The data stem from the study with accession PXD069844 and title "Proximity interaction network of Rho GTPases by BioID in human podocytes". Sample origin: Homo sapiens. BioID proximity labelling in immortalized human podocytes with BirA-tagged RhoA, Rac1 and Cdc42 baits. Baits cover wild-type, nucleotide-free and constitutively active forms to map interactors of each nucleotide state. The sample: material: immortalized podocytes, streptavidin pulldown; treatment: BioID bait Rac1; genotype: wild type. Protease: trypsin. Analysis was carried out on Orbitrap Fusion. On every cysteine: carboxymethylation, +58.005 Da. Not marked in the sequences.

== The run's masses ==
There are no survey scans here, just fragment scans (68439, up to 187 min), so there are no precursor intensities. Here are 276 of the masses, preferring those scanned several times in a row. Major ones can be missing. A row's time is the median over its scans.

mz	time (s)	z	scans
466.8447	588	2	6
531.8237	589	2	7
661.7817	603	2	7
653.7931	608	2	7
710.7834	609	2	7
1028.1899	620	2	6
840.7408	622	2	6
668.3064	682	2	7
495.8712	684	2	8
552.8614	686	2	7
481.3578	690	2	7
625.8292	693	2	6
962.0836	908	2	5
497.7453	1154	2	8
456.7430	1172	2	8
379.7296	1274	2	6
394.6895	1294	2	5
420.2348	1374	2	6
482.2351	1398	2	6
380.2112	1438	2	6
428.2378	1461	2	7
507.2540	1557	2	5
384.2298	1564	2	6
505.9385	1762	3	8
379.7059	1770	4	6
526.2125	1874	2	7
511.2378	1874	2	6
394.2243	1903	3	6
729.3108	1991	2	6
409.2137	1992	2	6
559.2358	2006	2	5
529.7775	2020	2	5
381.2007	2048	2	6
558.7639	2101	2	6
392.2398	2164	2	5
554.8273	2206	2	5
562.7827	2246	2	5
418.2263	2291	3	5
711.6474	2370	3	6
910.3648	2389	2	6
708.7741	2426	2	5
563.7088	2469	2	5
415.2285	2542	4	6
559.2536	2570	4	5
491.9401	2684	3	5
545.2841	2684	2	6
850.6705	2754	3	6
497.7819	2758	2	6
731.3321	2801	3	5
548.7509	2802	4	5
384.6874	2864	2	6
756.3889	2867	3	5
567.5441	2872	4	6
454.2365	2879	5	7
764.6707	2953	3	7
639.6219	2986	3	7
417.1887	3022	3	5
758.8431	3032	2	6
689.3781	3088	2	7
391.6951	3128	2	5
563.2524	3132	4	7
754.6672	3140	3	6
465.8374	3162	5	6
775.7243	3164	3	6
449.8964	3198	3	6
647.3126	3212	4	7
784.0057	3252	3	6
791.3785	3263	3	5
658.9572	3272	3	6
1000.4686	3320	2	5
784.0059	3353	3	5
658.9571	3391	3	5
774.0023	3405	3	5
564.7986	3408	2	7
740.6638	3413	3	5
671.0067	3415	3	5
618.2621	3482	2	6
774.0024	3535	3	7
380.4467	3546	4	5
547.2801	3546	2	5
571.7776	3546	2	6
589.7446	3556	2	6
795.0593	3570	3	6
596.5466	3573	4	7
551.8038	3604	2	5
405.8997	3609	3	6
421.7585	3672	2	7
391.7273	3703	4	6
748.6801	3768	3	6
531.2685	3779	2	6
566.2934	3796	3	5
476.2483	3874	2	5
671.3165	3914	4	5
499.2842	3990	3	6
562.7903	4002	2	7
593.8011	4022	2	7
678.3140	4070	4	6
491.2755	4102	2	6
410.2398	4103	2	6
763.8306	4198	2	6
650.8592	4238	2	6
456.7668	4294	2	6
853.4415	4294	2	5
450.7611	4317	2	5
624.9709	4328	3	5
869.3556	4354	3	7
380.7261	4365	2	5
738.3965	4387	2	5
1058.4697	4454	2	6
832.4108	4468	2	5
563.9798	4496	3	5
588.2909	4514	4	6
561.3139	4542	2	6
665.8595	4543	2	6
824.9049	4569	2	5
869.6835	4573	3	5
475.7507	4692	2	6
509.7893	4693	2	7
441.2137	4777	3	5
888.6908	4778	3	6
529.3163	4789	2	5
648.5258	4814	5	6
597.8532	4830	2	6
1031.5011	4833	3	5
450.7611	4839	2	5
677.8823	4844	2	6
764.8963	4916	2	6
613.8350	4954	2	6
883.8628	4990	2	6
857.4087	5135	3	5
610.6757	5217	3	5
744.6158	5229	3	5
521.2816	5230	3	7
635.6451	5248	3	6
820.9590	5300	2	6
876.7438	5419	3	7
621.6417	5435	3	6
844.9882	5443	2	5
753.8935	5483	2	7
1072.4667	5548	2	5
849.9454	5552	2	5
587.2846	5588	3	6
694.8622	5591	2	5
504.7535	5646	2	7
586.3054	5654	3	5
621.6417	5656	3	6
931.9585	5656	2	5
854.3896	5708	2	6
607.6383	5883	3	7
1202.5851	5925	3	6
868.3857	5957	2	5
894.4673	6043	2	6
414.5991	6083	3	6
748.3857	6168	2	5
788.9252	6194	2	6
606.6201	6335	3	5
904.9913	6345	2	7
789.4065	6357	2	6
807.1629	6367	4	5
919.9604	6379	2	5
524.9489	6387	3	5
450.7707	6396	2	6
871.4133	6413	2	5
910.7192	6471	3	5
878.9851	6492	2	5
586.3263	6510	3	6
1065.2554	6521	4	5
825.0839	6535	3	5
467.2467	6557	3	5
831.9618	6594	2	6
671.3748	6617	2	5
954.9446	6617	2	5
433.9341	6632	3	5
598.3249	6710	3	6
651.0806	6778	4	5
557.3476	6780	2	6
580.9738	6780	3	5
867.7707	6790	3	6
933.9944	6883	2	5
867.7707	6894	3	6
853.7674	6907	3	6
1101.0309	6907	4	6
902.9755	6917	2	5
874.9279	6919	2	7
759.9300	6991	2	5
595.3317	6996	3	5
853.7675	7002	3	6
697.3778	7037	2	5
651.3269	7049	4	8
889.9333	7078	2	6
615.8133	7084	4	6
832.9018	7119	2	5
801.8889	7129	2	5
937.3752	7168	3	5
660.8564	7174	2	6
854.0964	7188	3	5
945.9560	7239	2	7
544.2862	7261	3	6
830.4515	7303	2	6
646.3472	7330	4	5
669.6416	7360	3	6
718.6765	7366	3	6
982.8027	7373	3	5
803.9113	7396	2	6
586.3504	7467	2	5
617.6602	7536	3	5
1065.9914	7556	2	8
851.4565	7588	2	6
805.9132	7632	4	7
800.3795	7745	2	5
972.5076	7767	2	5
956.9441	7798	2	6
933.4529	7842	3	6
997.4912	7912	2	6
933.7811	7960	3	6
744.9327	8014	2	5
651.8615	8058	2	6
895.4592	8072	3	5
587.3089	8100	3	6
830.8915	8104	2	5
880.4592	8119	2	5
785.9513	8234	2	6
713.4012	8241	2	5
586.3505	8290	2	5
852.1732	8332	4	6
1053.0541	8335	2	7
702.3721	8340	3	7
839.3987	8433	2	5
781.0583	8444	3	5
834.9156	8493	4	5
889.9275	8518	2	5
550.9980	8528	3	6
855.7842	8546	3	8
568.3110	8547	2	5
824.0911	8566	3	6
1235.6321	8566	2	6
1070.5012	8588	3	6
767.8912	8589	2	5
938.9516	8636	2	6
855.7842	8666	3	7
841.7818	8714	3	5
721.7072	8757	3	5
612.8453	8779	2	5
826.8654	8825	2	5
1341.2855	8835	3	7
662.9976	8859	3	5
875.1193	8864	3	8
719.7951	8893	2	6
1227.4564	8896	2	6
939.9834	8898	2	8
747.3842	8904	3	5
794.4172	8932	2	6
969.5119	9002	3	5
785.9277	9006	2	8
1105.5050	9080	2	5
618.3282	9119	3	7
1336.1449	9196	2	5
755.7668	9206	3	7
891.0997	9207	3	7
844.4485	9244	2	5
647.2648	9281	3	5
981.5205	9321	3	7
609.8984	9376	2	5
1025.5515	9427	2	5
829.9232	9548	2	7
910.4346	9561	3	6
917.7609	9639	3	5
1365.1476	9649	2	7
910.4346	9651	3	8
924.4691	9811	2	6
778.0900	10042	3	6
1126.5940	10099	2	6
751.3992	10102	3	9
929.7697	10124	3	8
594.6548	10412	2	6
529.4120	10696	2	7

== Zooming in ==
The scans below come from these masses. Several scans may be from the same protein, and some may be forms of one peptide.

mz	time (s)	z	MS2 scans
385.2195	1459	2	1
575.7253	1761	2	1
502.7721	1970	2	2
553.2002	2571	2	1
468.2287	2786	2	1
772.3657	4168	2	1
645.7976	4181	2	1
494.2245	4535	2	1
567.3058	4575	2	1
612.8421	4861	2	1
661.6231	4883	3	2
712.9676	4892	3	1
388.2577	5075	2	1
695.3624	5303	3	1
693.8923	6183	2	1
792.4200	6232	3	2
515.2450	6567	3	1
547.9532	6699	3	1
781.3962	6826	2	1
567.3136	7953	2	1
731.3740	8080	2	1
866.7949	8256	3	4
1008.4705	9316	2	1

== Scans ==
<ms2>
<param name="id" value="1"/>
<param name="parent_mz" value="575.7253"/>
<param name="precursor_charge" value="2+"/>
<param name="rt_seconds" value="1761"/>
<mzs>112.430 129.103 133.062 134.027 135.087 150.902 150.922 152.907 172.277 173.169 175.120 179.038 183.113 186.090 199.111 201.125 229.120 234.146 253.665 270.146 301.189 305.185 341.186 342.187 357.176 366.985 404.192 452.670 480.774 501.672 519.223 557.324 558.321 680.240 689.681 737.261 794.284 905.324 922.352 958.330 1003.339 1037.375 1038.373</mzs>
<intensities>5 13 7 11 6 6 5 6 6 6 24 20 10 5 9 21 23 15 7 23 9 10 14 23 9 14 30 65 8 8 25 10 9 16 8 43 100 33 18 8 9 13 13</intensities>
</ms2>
Proposed peptide: LDQGGCDNDR
P(correct): 0.99
Competing matches: none close
Protein: Protein shisa-2 homolog (SHISA2, Q6UWI4)
Labelled peaks:
y1: 175.120
internal QG: 186.090
a2: 201.125
b2: 229.120
b3: 357.176
y3: 404.192
y8-H2O(2+): 452.670
y4: 519.223
y5: 680.240
y6: 737.261
y7: 794.284
y8-NH3: 905.324
y8: 922.352
b9-H2O: 958.330
y9: 1037.375
y9 M+1: 1038.373

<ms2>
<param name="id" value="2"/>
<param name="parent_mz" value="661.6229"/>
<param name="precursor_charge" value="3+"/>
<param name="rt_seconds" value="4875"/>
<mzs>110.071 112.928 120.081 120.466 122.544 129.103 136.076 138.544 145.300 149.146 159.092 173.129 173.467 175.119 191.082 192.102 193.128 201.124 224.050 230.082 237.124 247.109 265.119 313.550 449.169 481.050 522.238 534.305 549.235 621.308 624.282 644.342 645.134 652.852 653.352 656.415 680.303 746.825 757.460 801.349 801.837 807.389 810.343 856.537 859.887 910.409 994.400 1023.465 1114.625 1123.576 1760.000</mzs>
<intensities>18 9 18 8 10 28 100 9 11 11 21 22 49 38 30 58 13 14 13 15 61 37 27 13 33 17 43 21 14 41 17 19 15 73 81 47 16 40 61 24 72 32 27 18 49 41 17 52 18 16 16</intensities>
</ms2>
Proposed peptide: YTVQDESHSEWVSCVR
P(correct): 0.99
Competing matches: none close
Protein: Small ribosomal subunit protein RACK1 (RACK1, P63244)
Labelled peaks:
imm. H: 110.071
imm. Y: 136.076
imm. W: 159.092
internal TV-CO: 173.129
y1: 175.119
internal TV: 201.124
a2: 237.124
b2-H2O: 247.109
b2: 265.119
y4: 522.238
y5: 621.308
y10(2+): 624.282
y13-H2O(2+): 801.349
y13-NH3(2+): 801.837
y6: 807.389
y13(2+): 810.343
y14(2+): 859.887
y15(2+): 910.409
y8: 1023.465

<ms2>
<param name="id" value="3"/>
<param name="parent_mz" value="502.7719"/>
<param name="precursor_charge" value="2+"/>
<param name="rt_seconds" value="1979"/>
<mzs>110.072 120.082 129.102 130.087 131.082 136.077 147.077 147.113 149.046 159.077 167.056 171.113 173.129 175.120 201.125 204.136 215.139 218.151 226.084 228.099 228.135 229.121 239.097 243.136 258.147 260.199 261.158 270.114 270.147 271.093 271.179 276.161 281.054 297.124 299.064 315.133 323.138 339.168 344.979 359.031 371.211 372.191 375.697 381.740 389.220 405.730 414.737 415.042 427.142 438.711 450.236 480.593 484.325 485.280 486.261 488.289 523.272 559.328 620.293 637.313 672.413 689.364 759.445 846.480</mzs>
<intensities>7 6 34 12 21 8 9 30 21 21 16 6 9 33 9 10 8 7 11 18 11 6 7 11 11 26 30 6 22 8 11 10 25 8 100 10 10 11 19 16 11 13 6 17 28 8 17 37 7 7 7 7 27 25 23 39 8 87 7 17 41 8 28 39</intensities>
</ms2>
Proposed peptide: ASSSLAVQGGK
P(correct): 0.99
Competing matches: none close
Protein: Isoform 3 of Neurabin-1 (PPP1R9A, Q9ULJ8-3) (or a close relative)
Labelled peaks:
y1-H2O: 129.102
y1-NH3: 130.087
a2: 131.082
y1: 147.113
b2: 159.077
y2: 204.136
b3-H2O: 228.099
y3: 261.158
b4-H2O: 315.133
y4-H2O: 371.211
y4-NH3: 372.191
y4: 389.220
y9-H2O(2+): 414.737
y5: 488.289
y6: 559.328
y7: 672.413
y8: 759.445
y9: 846.480

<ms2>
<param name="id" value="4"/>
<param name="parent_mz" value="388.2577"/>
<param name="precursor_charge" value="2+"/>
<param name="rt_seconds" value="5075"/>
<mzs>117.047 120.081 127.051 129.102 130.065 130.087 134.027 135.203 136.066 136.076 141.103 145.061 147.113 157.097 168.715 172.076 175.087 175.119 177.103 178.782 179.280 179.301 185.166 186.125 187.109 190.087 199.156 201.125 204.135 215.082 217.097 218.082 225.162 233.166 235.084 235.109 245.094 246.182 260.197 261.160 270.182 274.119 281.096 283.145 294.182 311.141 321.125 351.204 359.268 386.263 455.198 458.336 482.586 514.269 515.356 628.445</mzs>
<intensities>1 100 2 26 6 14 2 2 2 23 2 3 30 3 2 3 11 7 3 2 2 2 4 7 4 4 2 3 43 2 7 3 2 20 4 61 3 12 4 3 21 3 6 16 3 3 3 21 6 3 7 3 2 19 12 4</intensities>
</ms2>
Proposed peptide: FLGVIVK
P(correct): 0.95
Competing matches: none close
Protein: Zinc finger protein 280C (ZNF280C, Q8ND82)
Labelled peaks:
imm. F: 120.081
y1-H2O: 129.102
y1-NH3: 130.087
y1: 147.113
a2: 233.166
y2: 246.182
b2: 261.160
internal LGV: 270.182
y3: 359.268
y4: 458.336
y5: 515.356
y6: 628.445

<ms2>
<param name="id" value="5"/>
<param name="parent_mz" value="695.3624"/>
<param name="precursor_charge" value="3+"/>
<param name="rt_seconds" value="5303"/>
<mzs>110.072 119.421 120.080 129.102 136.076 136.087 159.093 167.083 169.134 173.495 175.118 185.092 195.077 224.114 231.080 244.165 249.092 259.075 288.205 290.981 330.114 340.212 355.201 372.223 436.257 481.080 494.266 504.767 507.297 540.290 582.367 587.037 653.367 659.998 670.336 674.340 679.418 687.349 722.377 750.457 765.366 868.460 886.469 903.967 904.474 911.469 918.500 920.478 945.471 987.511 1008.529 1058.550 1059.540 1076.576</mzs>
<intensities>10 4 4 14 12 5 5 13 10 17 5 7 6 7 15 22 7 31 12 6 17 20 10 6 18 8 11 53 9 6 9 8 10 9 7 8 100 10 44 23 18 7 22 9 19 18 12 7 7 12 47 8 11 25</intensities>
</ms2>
Proposed peptide: KTYITDPVSAPCAPPLQPK
P(correct): 0.99
Competing matches: none close
Protein: Lipoma-preferred partner (LPP, Q93052)
Labelled peaks:
y1-H2O: 129.102
imm. Y: 136.076
internal PC-CO: 231.080
y2: 244.165
internal PC: 259.075
internal APC: 330.114
y6(2+): 340.212
y3-NH3: 355.201
y3: 372.223
internal PPLQ: 436.257
b9-H2O(2+): 494.266
y9(2+): 504.767
y10(2+): 540.290
y5: 582.367
y6: 679.418
b6: 722.377
y7: 750.457
y8: 911.469
b8: 918.500
b9-H2O: 987.511
y9: 1008.529
b10-H2O: 1058.550
b10-NH3: 1059.540
b10: 1076.576

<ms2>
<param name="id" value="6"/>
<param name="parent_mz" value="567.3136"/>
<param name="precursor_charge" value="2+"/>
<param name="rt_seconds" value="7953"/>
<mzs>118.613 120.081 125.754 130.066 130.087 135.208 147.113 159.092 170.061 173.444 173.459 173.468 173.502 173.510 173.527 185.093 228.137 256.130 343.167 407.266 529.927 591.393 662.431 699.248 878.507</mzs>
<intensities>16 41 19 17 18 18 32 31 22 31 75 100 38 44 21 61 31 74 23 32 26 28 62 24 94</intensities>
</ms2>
Proposed peptide: (fo)-VGASEAALFLK
P(correct): 0.90
Competing matches: none close
Protein: Epidermal growth factor receptor substrate 15-like 1 (EPS15L1, Q9UBC2)
Labelled peaks:
imm. F: 120.081
y1-NH3: 130.087
y1: 147.113
b2: 185.093
a3: 228.137
b3: 256.130
b4: 343.167
y3: 407.266
y5: 591.393
y6: 662.431
y8: 878.507

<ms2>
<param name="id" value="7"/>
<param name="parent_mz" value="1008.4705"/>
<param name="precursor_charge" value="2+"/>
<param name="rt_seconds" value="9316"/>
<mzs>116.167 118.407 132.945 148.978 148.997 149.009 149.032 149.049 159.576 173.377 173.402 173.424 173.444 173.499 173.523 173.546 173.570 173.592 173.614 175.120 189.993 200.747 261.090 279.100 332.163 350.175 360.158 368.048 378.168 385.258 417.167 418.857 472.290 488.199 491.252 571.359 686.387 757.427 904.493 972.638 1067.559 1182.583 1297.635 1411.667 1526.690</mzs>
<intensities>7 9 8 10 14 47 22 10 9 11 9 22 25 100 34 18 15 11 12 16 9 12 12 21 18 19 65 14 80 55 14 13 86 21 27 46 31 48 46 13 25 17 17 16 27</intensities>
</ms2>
Proposed peptide: (fo)-YSVLNNDDYFADVSPLR
P(correct): 0.85
Competing matches: none close
Protein: Lysine-rich nucleolar protein 1 (KNOP1, Q1ED39)
Labelled peaks:
y1: 175.120
b2-H2O: 261.090
b2: 279.100
a3: 350.175
b3-H2O: 360.158
b3: 378.168
y3: 385.258
y4: 472.290
b4: 491.252
y5: 571.359
y6: 686.387
y7: 757.427
y8: 904.493
y9: 1067.559
y10: 1182.583
y12: 1411.667

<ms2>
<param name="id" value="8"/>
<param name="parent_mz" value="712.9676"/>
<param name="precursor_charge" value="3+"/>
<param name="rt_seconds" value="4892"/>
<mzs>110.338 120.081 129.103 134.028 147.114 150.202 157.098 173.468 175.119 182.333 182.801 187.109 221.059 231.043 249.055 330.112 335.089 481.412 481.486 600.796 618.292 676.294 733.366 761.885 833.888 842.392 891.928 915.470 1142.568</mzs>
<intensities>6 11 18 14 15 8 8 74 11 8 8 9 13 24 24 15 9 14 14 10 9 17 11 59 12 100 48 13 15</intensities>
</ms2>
Proposed peptide: unidentified

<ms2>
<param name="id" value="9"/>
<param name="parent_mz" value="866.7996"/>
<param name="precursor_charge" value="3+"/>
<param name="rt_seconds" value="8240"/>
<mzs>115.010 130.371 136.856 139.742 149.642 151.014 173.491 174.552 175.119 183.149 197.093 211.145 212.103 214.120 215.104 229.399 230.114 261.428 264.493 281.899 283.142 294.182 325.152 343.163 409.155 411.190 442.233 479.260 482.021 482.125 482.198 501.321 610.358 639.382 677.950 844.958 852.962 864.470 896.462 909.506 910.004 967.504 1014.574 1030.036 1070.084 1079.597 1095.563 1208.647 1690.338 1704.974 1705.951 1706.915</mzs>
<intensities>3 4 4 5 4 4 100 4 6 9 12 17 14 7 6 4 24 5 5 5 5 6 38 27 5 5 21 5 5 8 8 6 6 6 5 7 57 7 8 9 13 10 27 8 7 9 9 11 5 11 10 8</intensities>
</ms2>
Proposed peptide: (ac)-ATQVEPLLPGGATLLQAEEHGGLVR
P(correct): 0.99
Competing matches: none close
Protein: La-related protein 1 (LARP1, Q6PKG0)
Labelled peaks:
y1: 175.119
internal PL-CO: 183.149
b2-H2O: 197.093
internal PL: 211.145
internal PGG: 212.103
b2: 215.104
internal TQ: 230.114
internal PGGA: 283.142
b3-H2O: 325.152
b3: 343.163
b4: 442.233
y5: 501.321
y17(2+): 852.962
y8: 896.462
y18(2+): 909.506
y18(2+) M+1: 910.004
y9: 967.504
y20(2+): 1014.574
y21-H2O(2+): 1070.084
y10: 1095.563
y11: 1208.647

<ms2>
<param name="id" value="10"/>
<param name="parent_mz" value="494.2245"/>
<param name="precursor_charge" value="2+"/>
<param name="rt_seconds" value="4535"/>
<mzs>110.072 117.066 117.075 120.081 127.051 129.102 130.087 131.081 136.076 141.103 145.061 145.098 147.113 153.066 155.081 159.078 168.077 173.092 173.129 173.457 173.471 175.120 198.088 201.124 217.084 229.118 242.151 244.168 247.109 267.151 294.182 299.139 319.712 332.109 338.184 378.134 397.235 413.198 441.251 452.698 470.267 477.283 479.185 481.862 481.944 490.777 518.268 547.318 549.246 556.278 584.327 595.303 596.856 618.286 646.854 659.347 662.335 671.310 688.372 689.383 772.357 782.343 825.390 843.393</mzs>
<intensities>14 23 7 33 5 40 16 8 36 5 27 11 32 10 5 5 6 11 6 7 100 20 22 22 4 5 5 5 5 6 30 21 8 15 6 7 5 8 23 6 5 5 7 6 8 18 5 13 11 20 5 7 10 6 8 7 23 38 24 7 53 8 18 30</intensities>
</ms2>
Proposed peptide: GSATDDFFK
P(correct): 0.99
Competing matches: none close
Protein: Epidermal growth factor receptor substrate 15-like 1 (EPS15L1, Q9UBC2)
Labelled peaks:
a2: 117.066
imm. F: 120.081
b2-H2O: 127.051
y1-H2O: 129.102
y1-NH3: 130.087
internal SA-CO: 131.081
b2: 145.061
internal AT-CO: 145.098
y1: 147.113
internal AT-H2O: 155.081
internal SA: 159.078
internal AT: 173.092
b3-H2O: 198.088
internal TD: 217.084
y2: 294.182
b4-H2O: 299.139
internal TDD: 332.109
internal DDF: 378.134
y7-H2O(2+): 413.198
y3: 441.251
y4: 556.278
y5: 671.310
y6: 772.357
y7: 843.393

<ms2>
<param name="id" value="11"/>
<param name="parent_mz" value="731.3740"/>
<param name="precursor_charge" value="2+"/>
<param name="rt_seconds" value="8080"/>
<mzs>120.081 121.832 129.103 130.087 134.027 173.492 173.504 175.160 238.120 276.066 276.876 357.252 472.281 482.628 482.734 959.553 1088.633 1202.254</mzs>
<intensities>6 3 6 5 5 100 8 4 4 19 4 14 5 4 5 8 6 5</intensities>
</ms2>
Proposed peptide: CNVQFNLLDPLK
P(correct): 0.90
Competing matches: none close
Protein: Zinc finger protein 280C (ZNF280C, Q8ND82)
Labelled peaks:
imm. F: 120.081
y1-H2O: 129.103
y1-NH3: 130.087
a1: 134.027
b2: 276.066
y3: 357.252
y4: 472.281
y8: 959.553

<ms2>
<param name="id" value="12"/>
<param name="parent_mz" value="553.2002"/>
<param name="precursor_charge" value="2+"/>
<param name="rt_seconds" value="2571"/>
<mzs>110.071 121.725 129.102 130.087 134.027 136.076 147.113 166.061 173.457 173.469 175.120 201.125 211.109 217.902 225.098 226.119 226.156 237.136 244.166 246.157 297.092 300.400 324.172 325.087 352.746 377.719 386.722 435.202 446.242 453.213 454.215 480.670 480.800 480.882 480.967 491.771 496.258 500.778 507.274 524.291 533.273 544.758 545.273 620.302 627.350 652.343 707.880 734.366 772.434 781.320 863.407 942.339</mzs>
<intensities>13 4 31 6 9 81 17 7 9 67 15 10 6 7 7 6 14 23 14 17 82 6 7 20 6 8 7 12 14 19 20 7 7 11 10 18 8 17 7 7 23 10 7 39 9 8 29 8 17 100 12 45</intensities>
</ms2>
Proposed peptide: YCCSSAEAR
P(correct): 0.99
Competing matches: none close
Protein: Protein shisa-2 homolog (SHISA2, Q6UWI4)
Labelled peaks:
imm. Y: 136.076
y1: 175.120
y2: 246.157
a2: 297.092
b2: 325.087
y4: 446.242
y5: 533.273
y6: 620.302
y7: 781.320
y8: 942.339

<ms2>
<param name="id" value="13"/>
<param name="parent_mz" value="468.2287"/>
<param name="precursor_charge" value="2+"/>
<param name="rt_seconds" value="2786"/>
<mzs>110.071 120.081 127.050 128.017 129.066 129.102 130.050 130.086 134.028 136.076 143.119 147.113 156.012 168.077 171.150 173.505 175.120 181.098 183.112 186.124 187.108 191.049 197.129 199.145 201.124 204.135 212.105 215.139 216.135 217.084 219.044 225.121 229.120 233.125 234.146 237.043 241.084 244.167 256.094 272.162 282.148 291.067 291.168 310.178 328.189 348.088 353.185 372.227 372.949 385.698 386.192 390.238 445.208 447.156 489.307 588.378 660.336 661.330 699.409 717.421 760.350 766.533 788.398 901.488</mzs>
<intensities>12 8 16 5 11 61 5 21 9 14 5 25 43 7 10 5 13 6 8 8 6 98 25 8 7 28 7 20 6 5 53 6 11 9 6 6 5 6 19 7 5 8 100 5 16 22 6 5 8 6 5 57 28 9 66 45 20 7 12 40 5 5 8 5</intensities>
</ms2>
Proposed peptide: GCEVVVSGK
P(correct): 0.99
Competing matches: none close
Protein: Small ribosomal subunit protein uS3 (RPS3, P23396)
Labelled peaks:
y1-H2O: 129.102
y1-NH3: 130.086
y1: 147.113
internal VV-CO: 171.150
y2-H2O: 186.124
y2-NH3: 187.108
a2: 191.049
internal VV: 199.145
internal EV-CO: 201.124
y2: 204.135
b2: 219.044
internal EV: 229.120
internal CE: 291.067
y3: 291.168
internal EVV-H2O: 310.178
internal EVV: 328.189
b3: 348.088
y4-H2O: 372.227
y4: 390.238
b4: 447.156
y5: 489.307
y6: 588.378
y7-H2O: 699.409
y7: 717.421

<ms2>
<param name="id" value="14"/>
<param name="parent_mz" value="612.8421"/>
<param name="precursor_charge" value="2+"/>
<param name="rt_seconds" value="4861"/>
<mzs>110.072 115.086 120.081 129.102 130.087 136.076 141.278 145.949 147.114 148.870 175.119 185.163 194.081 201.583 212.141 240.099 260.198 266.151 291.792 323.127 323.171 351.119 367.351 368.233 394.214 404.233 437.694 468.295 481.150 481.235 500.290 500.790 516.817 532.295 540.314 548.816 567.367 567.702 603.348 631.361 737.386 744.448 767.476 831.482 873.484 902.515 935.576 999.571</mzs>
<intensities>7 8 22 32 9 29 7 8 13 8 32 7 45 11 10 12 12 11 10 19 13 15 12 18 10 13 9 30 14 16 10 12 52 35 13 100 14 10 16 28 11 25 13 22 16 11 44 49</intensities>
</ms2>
Proposed peptide: AGPPASIVPLM(ox)R
P(correct): 0.99
Competing matches: none close
Protein: Serine/threonine-protein kinase PAK 4 (PAK4, O96013)
Labelled peaks:
y1: 175.119
internal PPA: 266.151
b4: 323.171
b5: 394.214
y4-CH4SO: 468.295
b6: 481.235
y9(2+): 500.290
y9(2+) M+1: 500.790
y10-CH4SO(2+): 516.817
y4: 532.295
y10(2+): 548.816
y5-CH4SO: 567.367
y5: 631.361
y6: 744.448
y7: 831.482
y8: 902.515
y9-CH4SO: 935.576
y9: 999.571

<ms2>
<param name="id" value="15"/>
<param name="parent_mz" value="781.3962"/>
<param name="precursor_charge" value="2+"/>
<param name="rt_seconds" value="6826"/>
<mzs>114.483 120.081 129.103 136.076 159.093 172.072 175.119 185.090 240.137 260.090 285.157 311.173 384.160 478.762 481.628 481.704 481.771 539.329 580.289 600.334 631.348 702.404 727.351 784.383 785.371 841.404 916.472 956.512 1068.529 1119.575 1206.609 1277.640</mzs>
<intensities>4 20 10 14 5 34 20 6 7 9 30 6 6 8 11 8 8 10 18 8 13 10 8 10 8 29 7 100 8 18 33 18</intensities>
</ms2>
Proposed peptide: GNLASYPIDELVDR
P(correct): 0.99
Competing matches: none close
Protein: Threonylcarbamoyladenosine tRNA methylthiotransferase (CDKAL1, Q5VV42)
Labelled peaks:
imm. Y: 136.076
b2: 172.072
y1: 175.119
b3: 285.157
y8(2+): 478.762
y5: 631.348
y8: 956.512
y9: 1119.575
y10: 1206.609
y11: 1277.640

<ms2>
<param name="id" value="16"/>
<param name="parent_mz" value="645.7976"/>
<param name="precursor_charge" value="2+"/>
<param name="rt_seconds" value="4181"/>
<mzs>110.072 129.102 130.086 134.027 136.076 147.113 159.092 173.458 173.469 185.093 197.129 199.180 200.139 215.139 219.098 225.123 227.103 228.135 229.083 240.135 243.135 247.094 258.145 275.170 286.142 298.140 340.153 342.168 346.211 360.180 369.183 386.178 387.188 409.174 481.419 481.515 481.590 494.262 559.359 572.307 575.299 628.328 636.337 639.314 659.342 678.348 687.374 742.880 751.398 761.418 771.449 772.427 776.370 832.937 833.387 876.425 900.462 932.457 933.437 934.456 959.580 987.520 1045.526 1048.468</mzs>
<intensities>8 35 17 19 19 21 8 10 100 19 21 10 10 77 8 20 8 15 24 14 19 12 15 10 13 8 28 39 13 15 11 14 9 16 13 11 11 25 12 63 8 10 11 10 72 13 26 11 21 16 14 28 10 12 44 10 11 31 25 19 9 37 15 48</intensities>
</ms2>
Proposed peptide: EIDCLSPEAQK
P(correct): 0.99
Competing matches: none close
Protein: Leucine-rich repeat flightless-interacting protein 1 (LRRFIP1, Q32MZ4)
Labelled peaks:
y1-H2O: 129.102
y1-NH3: 130.086
y1: 147.113
a2: 215.139
b2-H2O: 225.123
b2: 243.135
y2-NH3: 258.145
y2: 275.170
internal PEA: 298.140
b3-H2O: 340.153
y3: 346.211
y5: 572.307
y6: 659.342
y7: 772.427
y8: 933.437
y9: 1048.468

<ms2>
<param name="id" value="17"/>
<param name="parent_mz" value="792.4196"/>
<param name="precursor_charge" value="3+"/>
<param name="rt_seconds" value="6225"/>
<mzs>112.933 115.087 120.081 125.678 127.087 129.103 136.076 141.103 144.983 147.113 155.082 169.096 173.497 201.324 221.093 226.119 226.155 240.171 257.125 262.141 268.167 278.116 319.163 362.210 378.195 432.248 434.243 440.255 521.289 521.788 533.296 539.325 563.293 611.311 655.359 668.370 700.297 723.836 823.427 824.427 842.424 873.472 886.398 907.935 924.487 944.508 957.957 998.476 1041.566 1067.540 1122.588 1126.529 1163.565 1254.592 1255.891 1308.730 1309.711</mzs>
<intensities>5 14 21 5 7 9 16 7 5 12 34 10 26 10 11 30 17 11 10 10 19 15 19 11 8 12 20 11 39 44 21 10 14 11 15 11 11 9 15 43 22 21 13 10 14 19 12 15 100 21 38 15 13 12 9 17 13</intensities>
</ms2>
Proposed peptide: TPIQVESSPQPGLPAGEQLEGLK
P(correct): 0.90
Competing matches: none close
Protein: Cell division cycle-associated protein 3 (CDCA3, Q99618)
Labelled peaks:
y1-H2O: 129.103
y1: 147.113
internal PAG: 226.119
internal PGL: 268.167
b4: 440.255
y10(2+): 521.289
y10(2+) M+1: 521.788
b5: 539.325
b6: 668.370
b8-H2O: 824.427
b8: 842.424
y8: 873.472
y9: 944.508
y10: 1041.566
b10: 1067.540
y13: 1308.730

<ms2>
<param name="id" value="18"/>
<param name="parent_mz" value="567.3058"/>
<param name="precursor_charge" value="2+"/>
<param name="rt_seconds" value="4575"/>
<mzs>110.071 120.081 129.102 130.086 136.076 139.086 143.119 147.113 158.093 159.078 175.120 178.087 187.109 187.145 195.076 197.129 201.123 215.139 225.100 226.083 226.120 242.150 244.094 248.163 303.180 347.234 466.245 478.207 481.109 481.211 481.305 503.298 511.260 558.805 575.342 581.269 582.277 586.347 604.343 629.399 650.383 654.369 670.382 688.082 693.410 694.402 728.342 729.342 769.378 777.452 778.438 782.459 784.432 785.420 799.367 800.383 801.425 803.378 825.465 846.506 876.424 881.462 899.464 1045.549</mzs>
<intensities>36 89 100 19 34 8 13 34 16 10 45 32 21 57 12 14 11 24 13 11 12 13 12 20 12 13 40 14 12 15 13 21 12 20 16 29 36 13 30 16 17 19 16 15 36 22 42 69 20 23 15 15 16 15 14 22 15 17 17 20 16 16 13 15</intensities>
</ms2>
Proposed peptide: unknown

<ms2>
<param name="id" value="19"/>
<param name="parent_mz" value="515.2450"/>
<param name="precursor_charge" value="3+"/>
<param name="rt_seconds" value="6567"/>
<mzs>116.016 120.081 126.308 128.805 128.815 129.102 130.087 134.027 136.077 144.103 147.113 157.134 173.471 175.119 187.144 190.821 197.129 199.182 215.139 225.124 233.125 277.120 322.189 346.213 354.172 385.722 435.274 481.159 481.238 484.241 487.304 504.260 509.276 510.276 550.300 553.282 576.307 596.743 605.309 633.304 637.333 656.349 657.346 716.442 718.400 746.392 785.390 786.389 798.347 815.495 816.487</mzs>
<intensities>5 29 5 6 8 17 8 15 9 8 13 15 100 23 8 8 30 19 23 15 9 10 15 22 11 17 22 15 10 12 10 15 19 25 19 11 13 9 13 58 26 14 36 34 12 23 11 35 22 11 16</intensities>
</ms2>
Proposed peptide: ARFEELCSDLFR
P(correct): 0.99
Competing matches: none close
Protein: Heat shock 70 kDa protein 1A (HSPA1A, P0DMV8) (or a close relative)
Labelled peaks:
imm. F: 120.081
y1: 175.119
y2: 322.189
y3: 435.274
b4: 504.260
y4: 550.300
a5: 605.309
b5: 633.304
y5: 637.333
b6: 746.392
y6: 798.347

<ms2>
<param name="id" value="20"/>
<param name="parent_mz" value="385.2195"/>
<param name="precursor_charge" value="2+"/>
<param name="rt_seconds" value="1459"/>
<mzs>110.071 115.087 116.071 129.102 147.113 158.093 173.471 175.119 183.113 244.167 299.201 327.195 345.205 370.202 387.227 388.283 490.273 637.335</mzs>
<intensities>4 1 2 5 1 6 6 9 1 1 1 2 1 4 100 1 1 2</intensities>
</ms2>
Proposed peptide: KGPSAGPR
P(correct): 0.90
Competing matches: none close
Protein: Claudin-23 (CLDN23, Q96B33)
Labelled peaks:
y1-NH3: 158.093
y1: 175.119
b4: 370.202

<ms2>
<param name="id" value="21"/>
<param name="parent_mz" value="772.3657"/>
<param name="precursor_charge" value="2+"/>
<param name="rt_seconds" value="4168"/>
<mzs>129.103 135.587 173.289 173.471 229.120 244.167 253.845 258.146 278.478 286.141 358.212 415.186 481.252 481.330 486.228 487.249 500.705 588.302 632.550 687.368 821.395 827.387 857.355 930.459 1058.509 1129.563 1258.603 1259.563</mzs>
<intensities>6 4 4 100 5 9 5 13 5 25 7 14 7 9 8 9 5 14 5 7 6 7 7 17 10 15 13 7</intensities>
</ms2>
Proposed peptide: (fo)-SAVEAQNEVTENPK
P(correct): 0.85
Competing matches: S(fo)AVEAQNEVTENPK - 0.05
Protein: Leucine-rich repeat flightless-interacting protein 1 (LRRFIP1, Q32MZ4)
Labelled peaks (first sequence):
y1-H2O: 129.103
internal VE: 229.120
y2: 244.167
a3: 258.146
b3: 286.141
y3: 358.212
b4: 415.186
b5: 486.228
y4: 487.249
y5: 588.302
y6: 687.368
b8: 857.355
y8: 930.459
y9: 1058.509
y10: 1129.563
y11: 1258.603

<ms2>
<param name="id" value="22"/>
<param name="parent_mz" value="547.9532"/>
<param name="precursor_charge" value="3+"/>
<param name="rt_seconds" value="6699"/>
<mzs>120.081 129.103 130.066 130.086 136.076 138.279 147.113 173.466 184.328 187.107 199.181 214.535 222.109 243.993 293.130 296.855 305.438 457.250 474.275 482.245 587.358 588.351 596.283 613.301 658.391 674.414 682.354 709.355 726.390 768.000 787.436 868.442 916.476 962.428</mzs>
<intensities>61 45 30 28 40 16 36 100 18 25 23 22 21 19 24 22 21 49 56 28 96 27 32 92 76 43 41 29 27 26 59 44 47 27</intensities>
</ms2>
Proposed peptide: (fo)-NKLNDLEEALQQAK
P(correct): 0.80
Competing matches: none close
Protein: Keratin, type II cytoskeletal 2 epidermal (KRT2, P35908) (or a close relative), a common contaminant, if the peptide is right
Labelled peaks:
y1-H2O: 129.103
y1-NH3: 130.086
b2(2+): 136.076
y1: 147.113
y4-NH3: 457.250
y4: 474.275
y5: 587.358
b5-NH3: 596.283
b5: 613.301
y6: 658.391
b6-NH3: 709.355
b6: 726.390
y7: 787.436
y8: 916.476

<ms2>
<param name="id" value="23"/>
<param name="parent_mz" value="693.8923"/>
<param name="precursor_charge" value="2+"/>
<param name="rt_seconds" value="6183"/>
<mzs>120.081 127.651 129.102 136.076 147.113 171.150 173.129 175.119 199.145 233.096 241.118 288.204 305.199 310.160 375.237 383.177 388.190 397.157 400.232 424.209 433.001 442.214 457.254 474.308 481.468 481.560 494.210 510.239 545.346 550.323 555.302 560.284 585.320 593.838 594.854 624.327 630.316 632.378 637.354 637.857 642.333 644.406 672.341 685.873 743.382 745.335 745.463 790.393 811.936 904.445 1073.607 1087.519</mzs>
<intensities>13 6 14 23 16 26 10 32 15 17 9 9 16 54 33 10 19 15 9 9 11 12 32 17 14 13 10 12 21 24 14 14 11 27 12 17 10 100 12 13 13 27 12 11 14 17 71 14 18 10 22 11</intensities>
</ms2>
Proposed peptide: LSSK(bio)LSAVSLR
P(correct): 0.90
Competing matches: none close
Protein: Sorting nexin-17 (SNX17, Q15036)
Labelled peaks:
a2: 173.129
y1: 175.119
y2: 288.204
y3: 375.237
internal SK(bio): 442.214
b7(2+): 457.254
y4: 474.308
y5: 545.346
y8(2+): 550.323
internal SK(bio)L: 555.302
y9-NH3(2+): 585.320
y9(2+): 593.838
b4-H2O: 624.327
y6: 632.378
y10(2+): 637.354
y10(2+) M+1: 637.857
b4: 642.333
y7: 745.463

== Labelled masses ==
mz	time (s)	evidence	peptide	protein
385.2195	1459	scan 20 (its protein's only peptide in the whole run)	KGPSAGPR	CLDN23 (rests on one peptide)
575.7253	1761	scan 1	LDQGGCDNDR	SHISA2
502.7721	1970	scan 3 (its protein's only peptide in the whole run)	ASSSLAVQGGK	PPP1R9A (or a close relative) (rests on one peptide)
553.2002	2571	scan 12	YCCSSAEAR	SHISA2
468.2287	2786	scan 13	GCEVVVSGK	RPS3
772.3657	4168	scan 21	(fo)-SAVEAQNEVTENPK (site uncertain)	LRRFIP1
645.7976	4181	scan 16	EIDCLSPEAQK	LRRFIP1
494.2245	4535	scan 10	GSATDDFFK	EPS15L1
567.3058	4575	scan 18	unknown	-
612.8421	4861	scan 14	AGPPASIVPLM(ox)R	PAK4
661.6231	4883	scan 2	YTVQDESHSEWVSCVR	RACK1
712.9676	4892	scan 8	unknown	-
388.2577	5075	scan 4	FLGVIVK	ZNF280C
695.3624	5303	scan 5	KTYITDPVSAPCAPPLQPK	LPP
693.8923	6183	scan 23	LSSK(bio)LSAVSLR	SNX17
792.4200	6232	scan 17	TPIQVESSPQPGLPAGEQLEGLK	CDCA3
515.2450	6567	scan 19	ARFEELCSDLFR	HSPA1A (or a close relative)
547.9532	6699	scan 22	(fo)-NKLNDLEEALQQAK (uncertain)	KRT2 (or a close relative), a contaminant, if the peptide is right
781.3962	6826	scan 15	GNLASYPIDELVDR	CDKAL1
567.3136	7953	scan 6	(fo)-VGASEAALFLK	EPS15L1
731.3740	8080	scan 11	CNVQFNLLDPLK	ZNF280C
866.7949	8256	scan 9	(ac)-ATQVEPLLPGGATLLQAEEHGGLVR	LARP1
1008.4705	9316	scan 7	(fo)-YSVLNNDDYFADVSPLR	KNOP1

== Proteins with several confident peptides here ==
- Scans 1 and 12: 2 peptides of Protein shisa-2 homolog (SHISA2, Q6UWI4). These scans cover residues 74-92 of its 295 residues.
- Scans 4 and 11: 2 peptides of Zinc finger protein 280C (ZNF280C, Q8ND82). These scans cover residues 242-253 and 267-273 of its 737 residues.
- Scans 6 and 10: 2 peptides of Epidermal growth factor receptor substrate 15-like 1 (EPS15L1, Q9UBC2). These scans cover residues 34-44 and 671-679 of its 864 residues.
- Scans 16 and 21: 2 peptides of Leucine-rich repeat flightless-interacting protein 1 (LRRFIP1, Q32MZ4). These scans cover residues 11-21 and 618-631 of its 808 residues.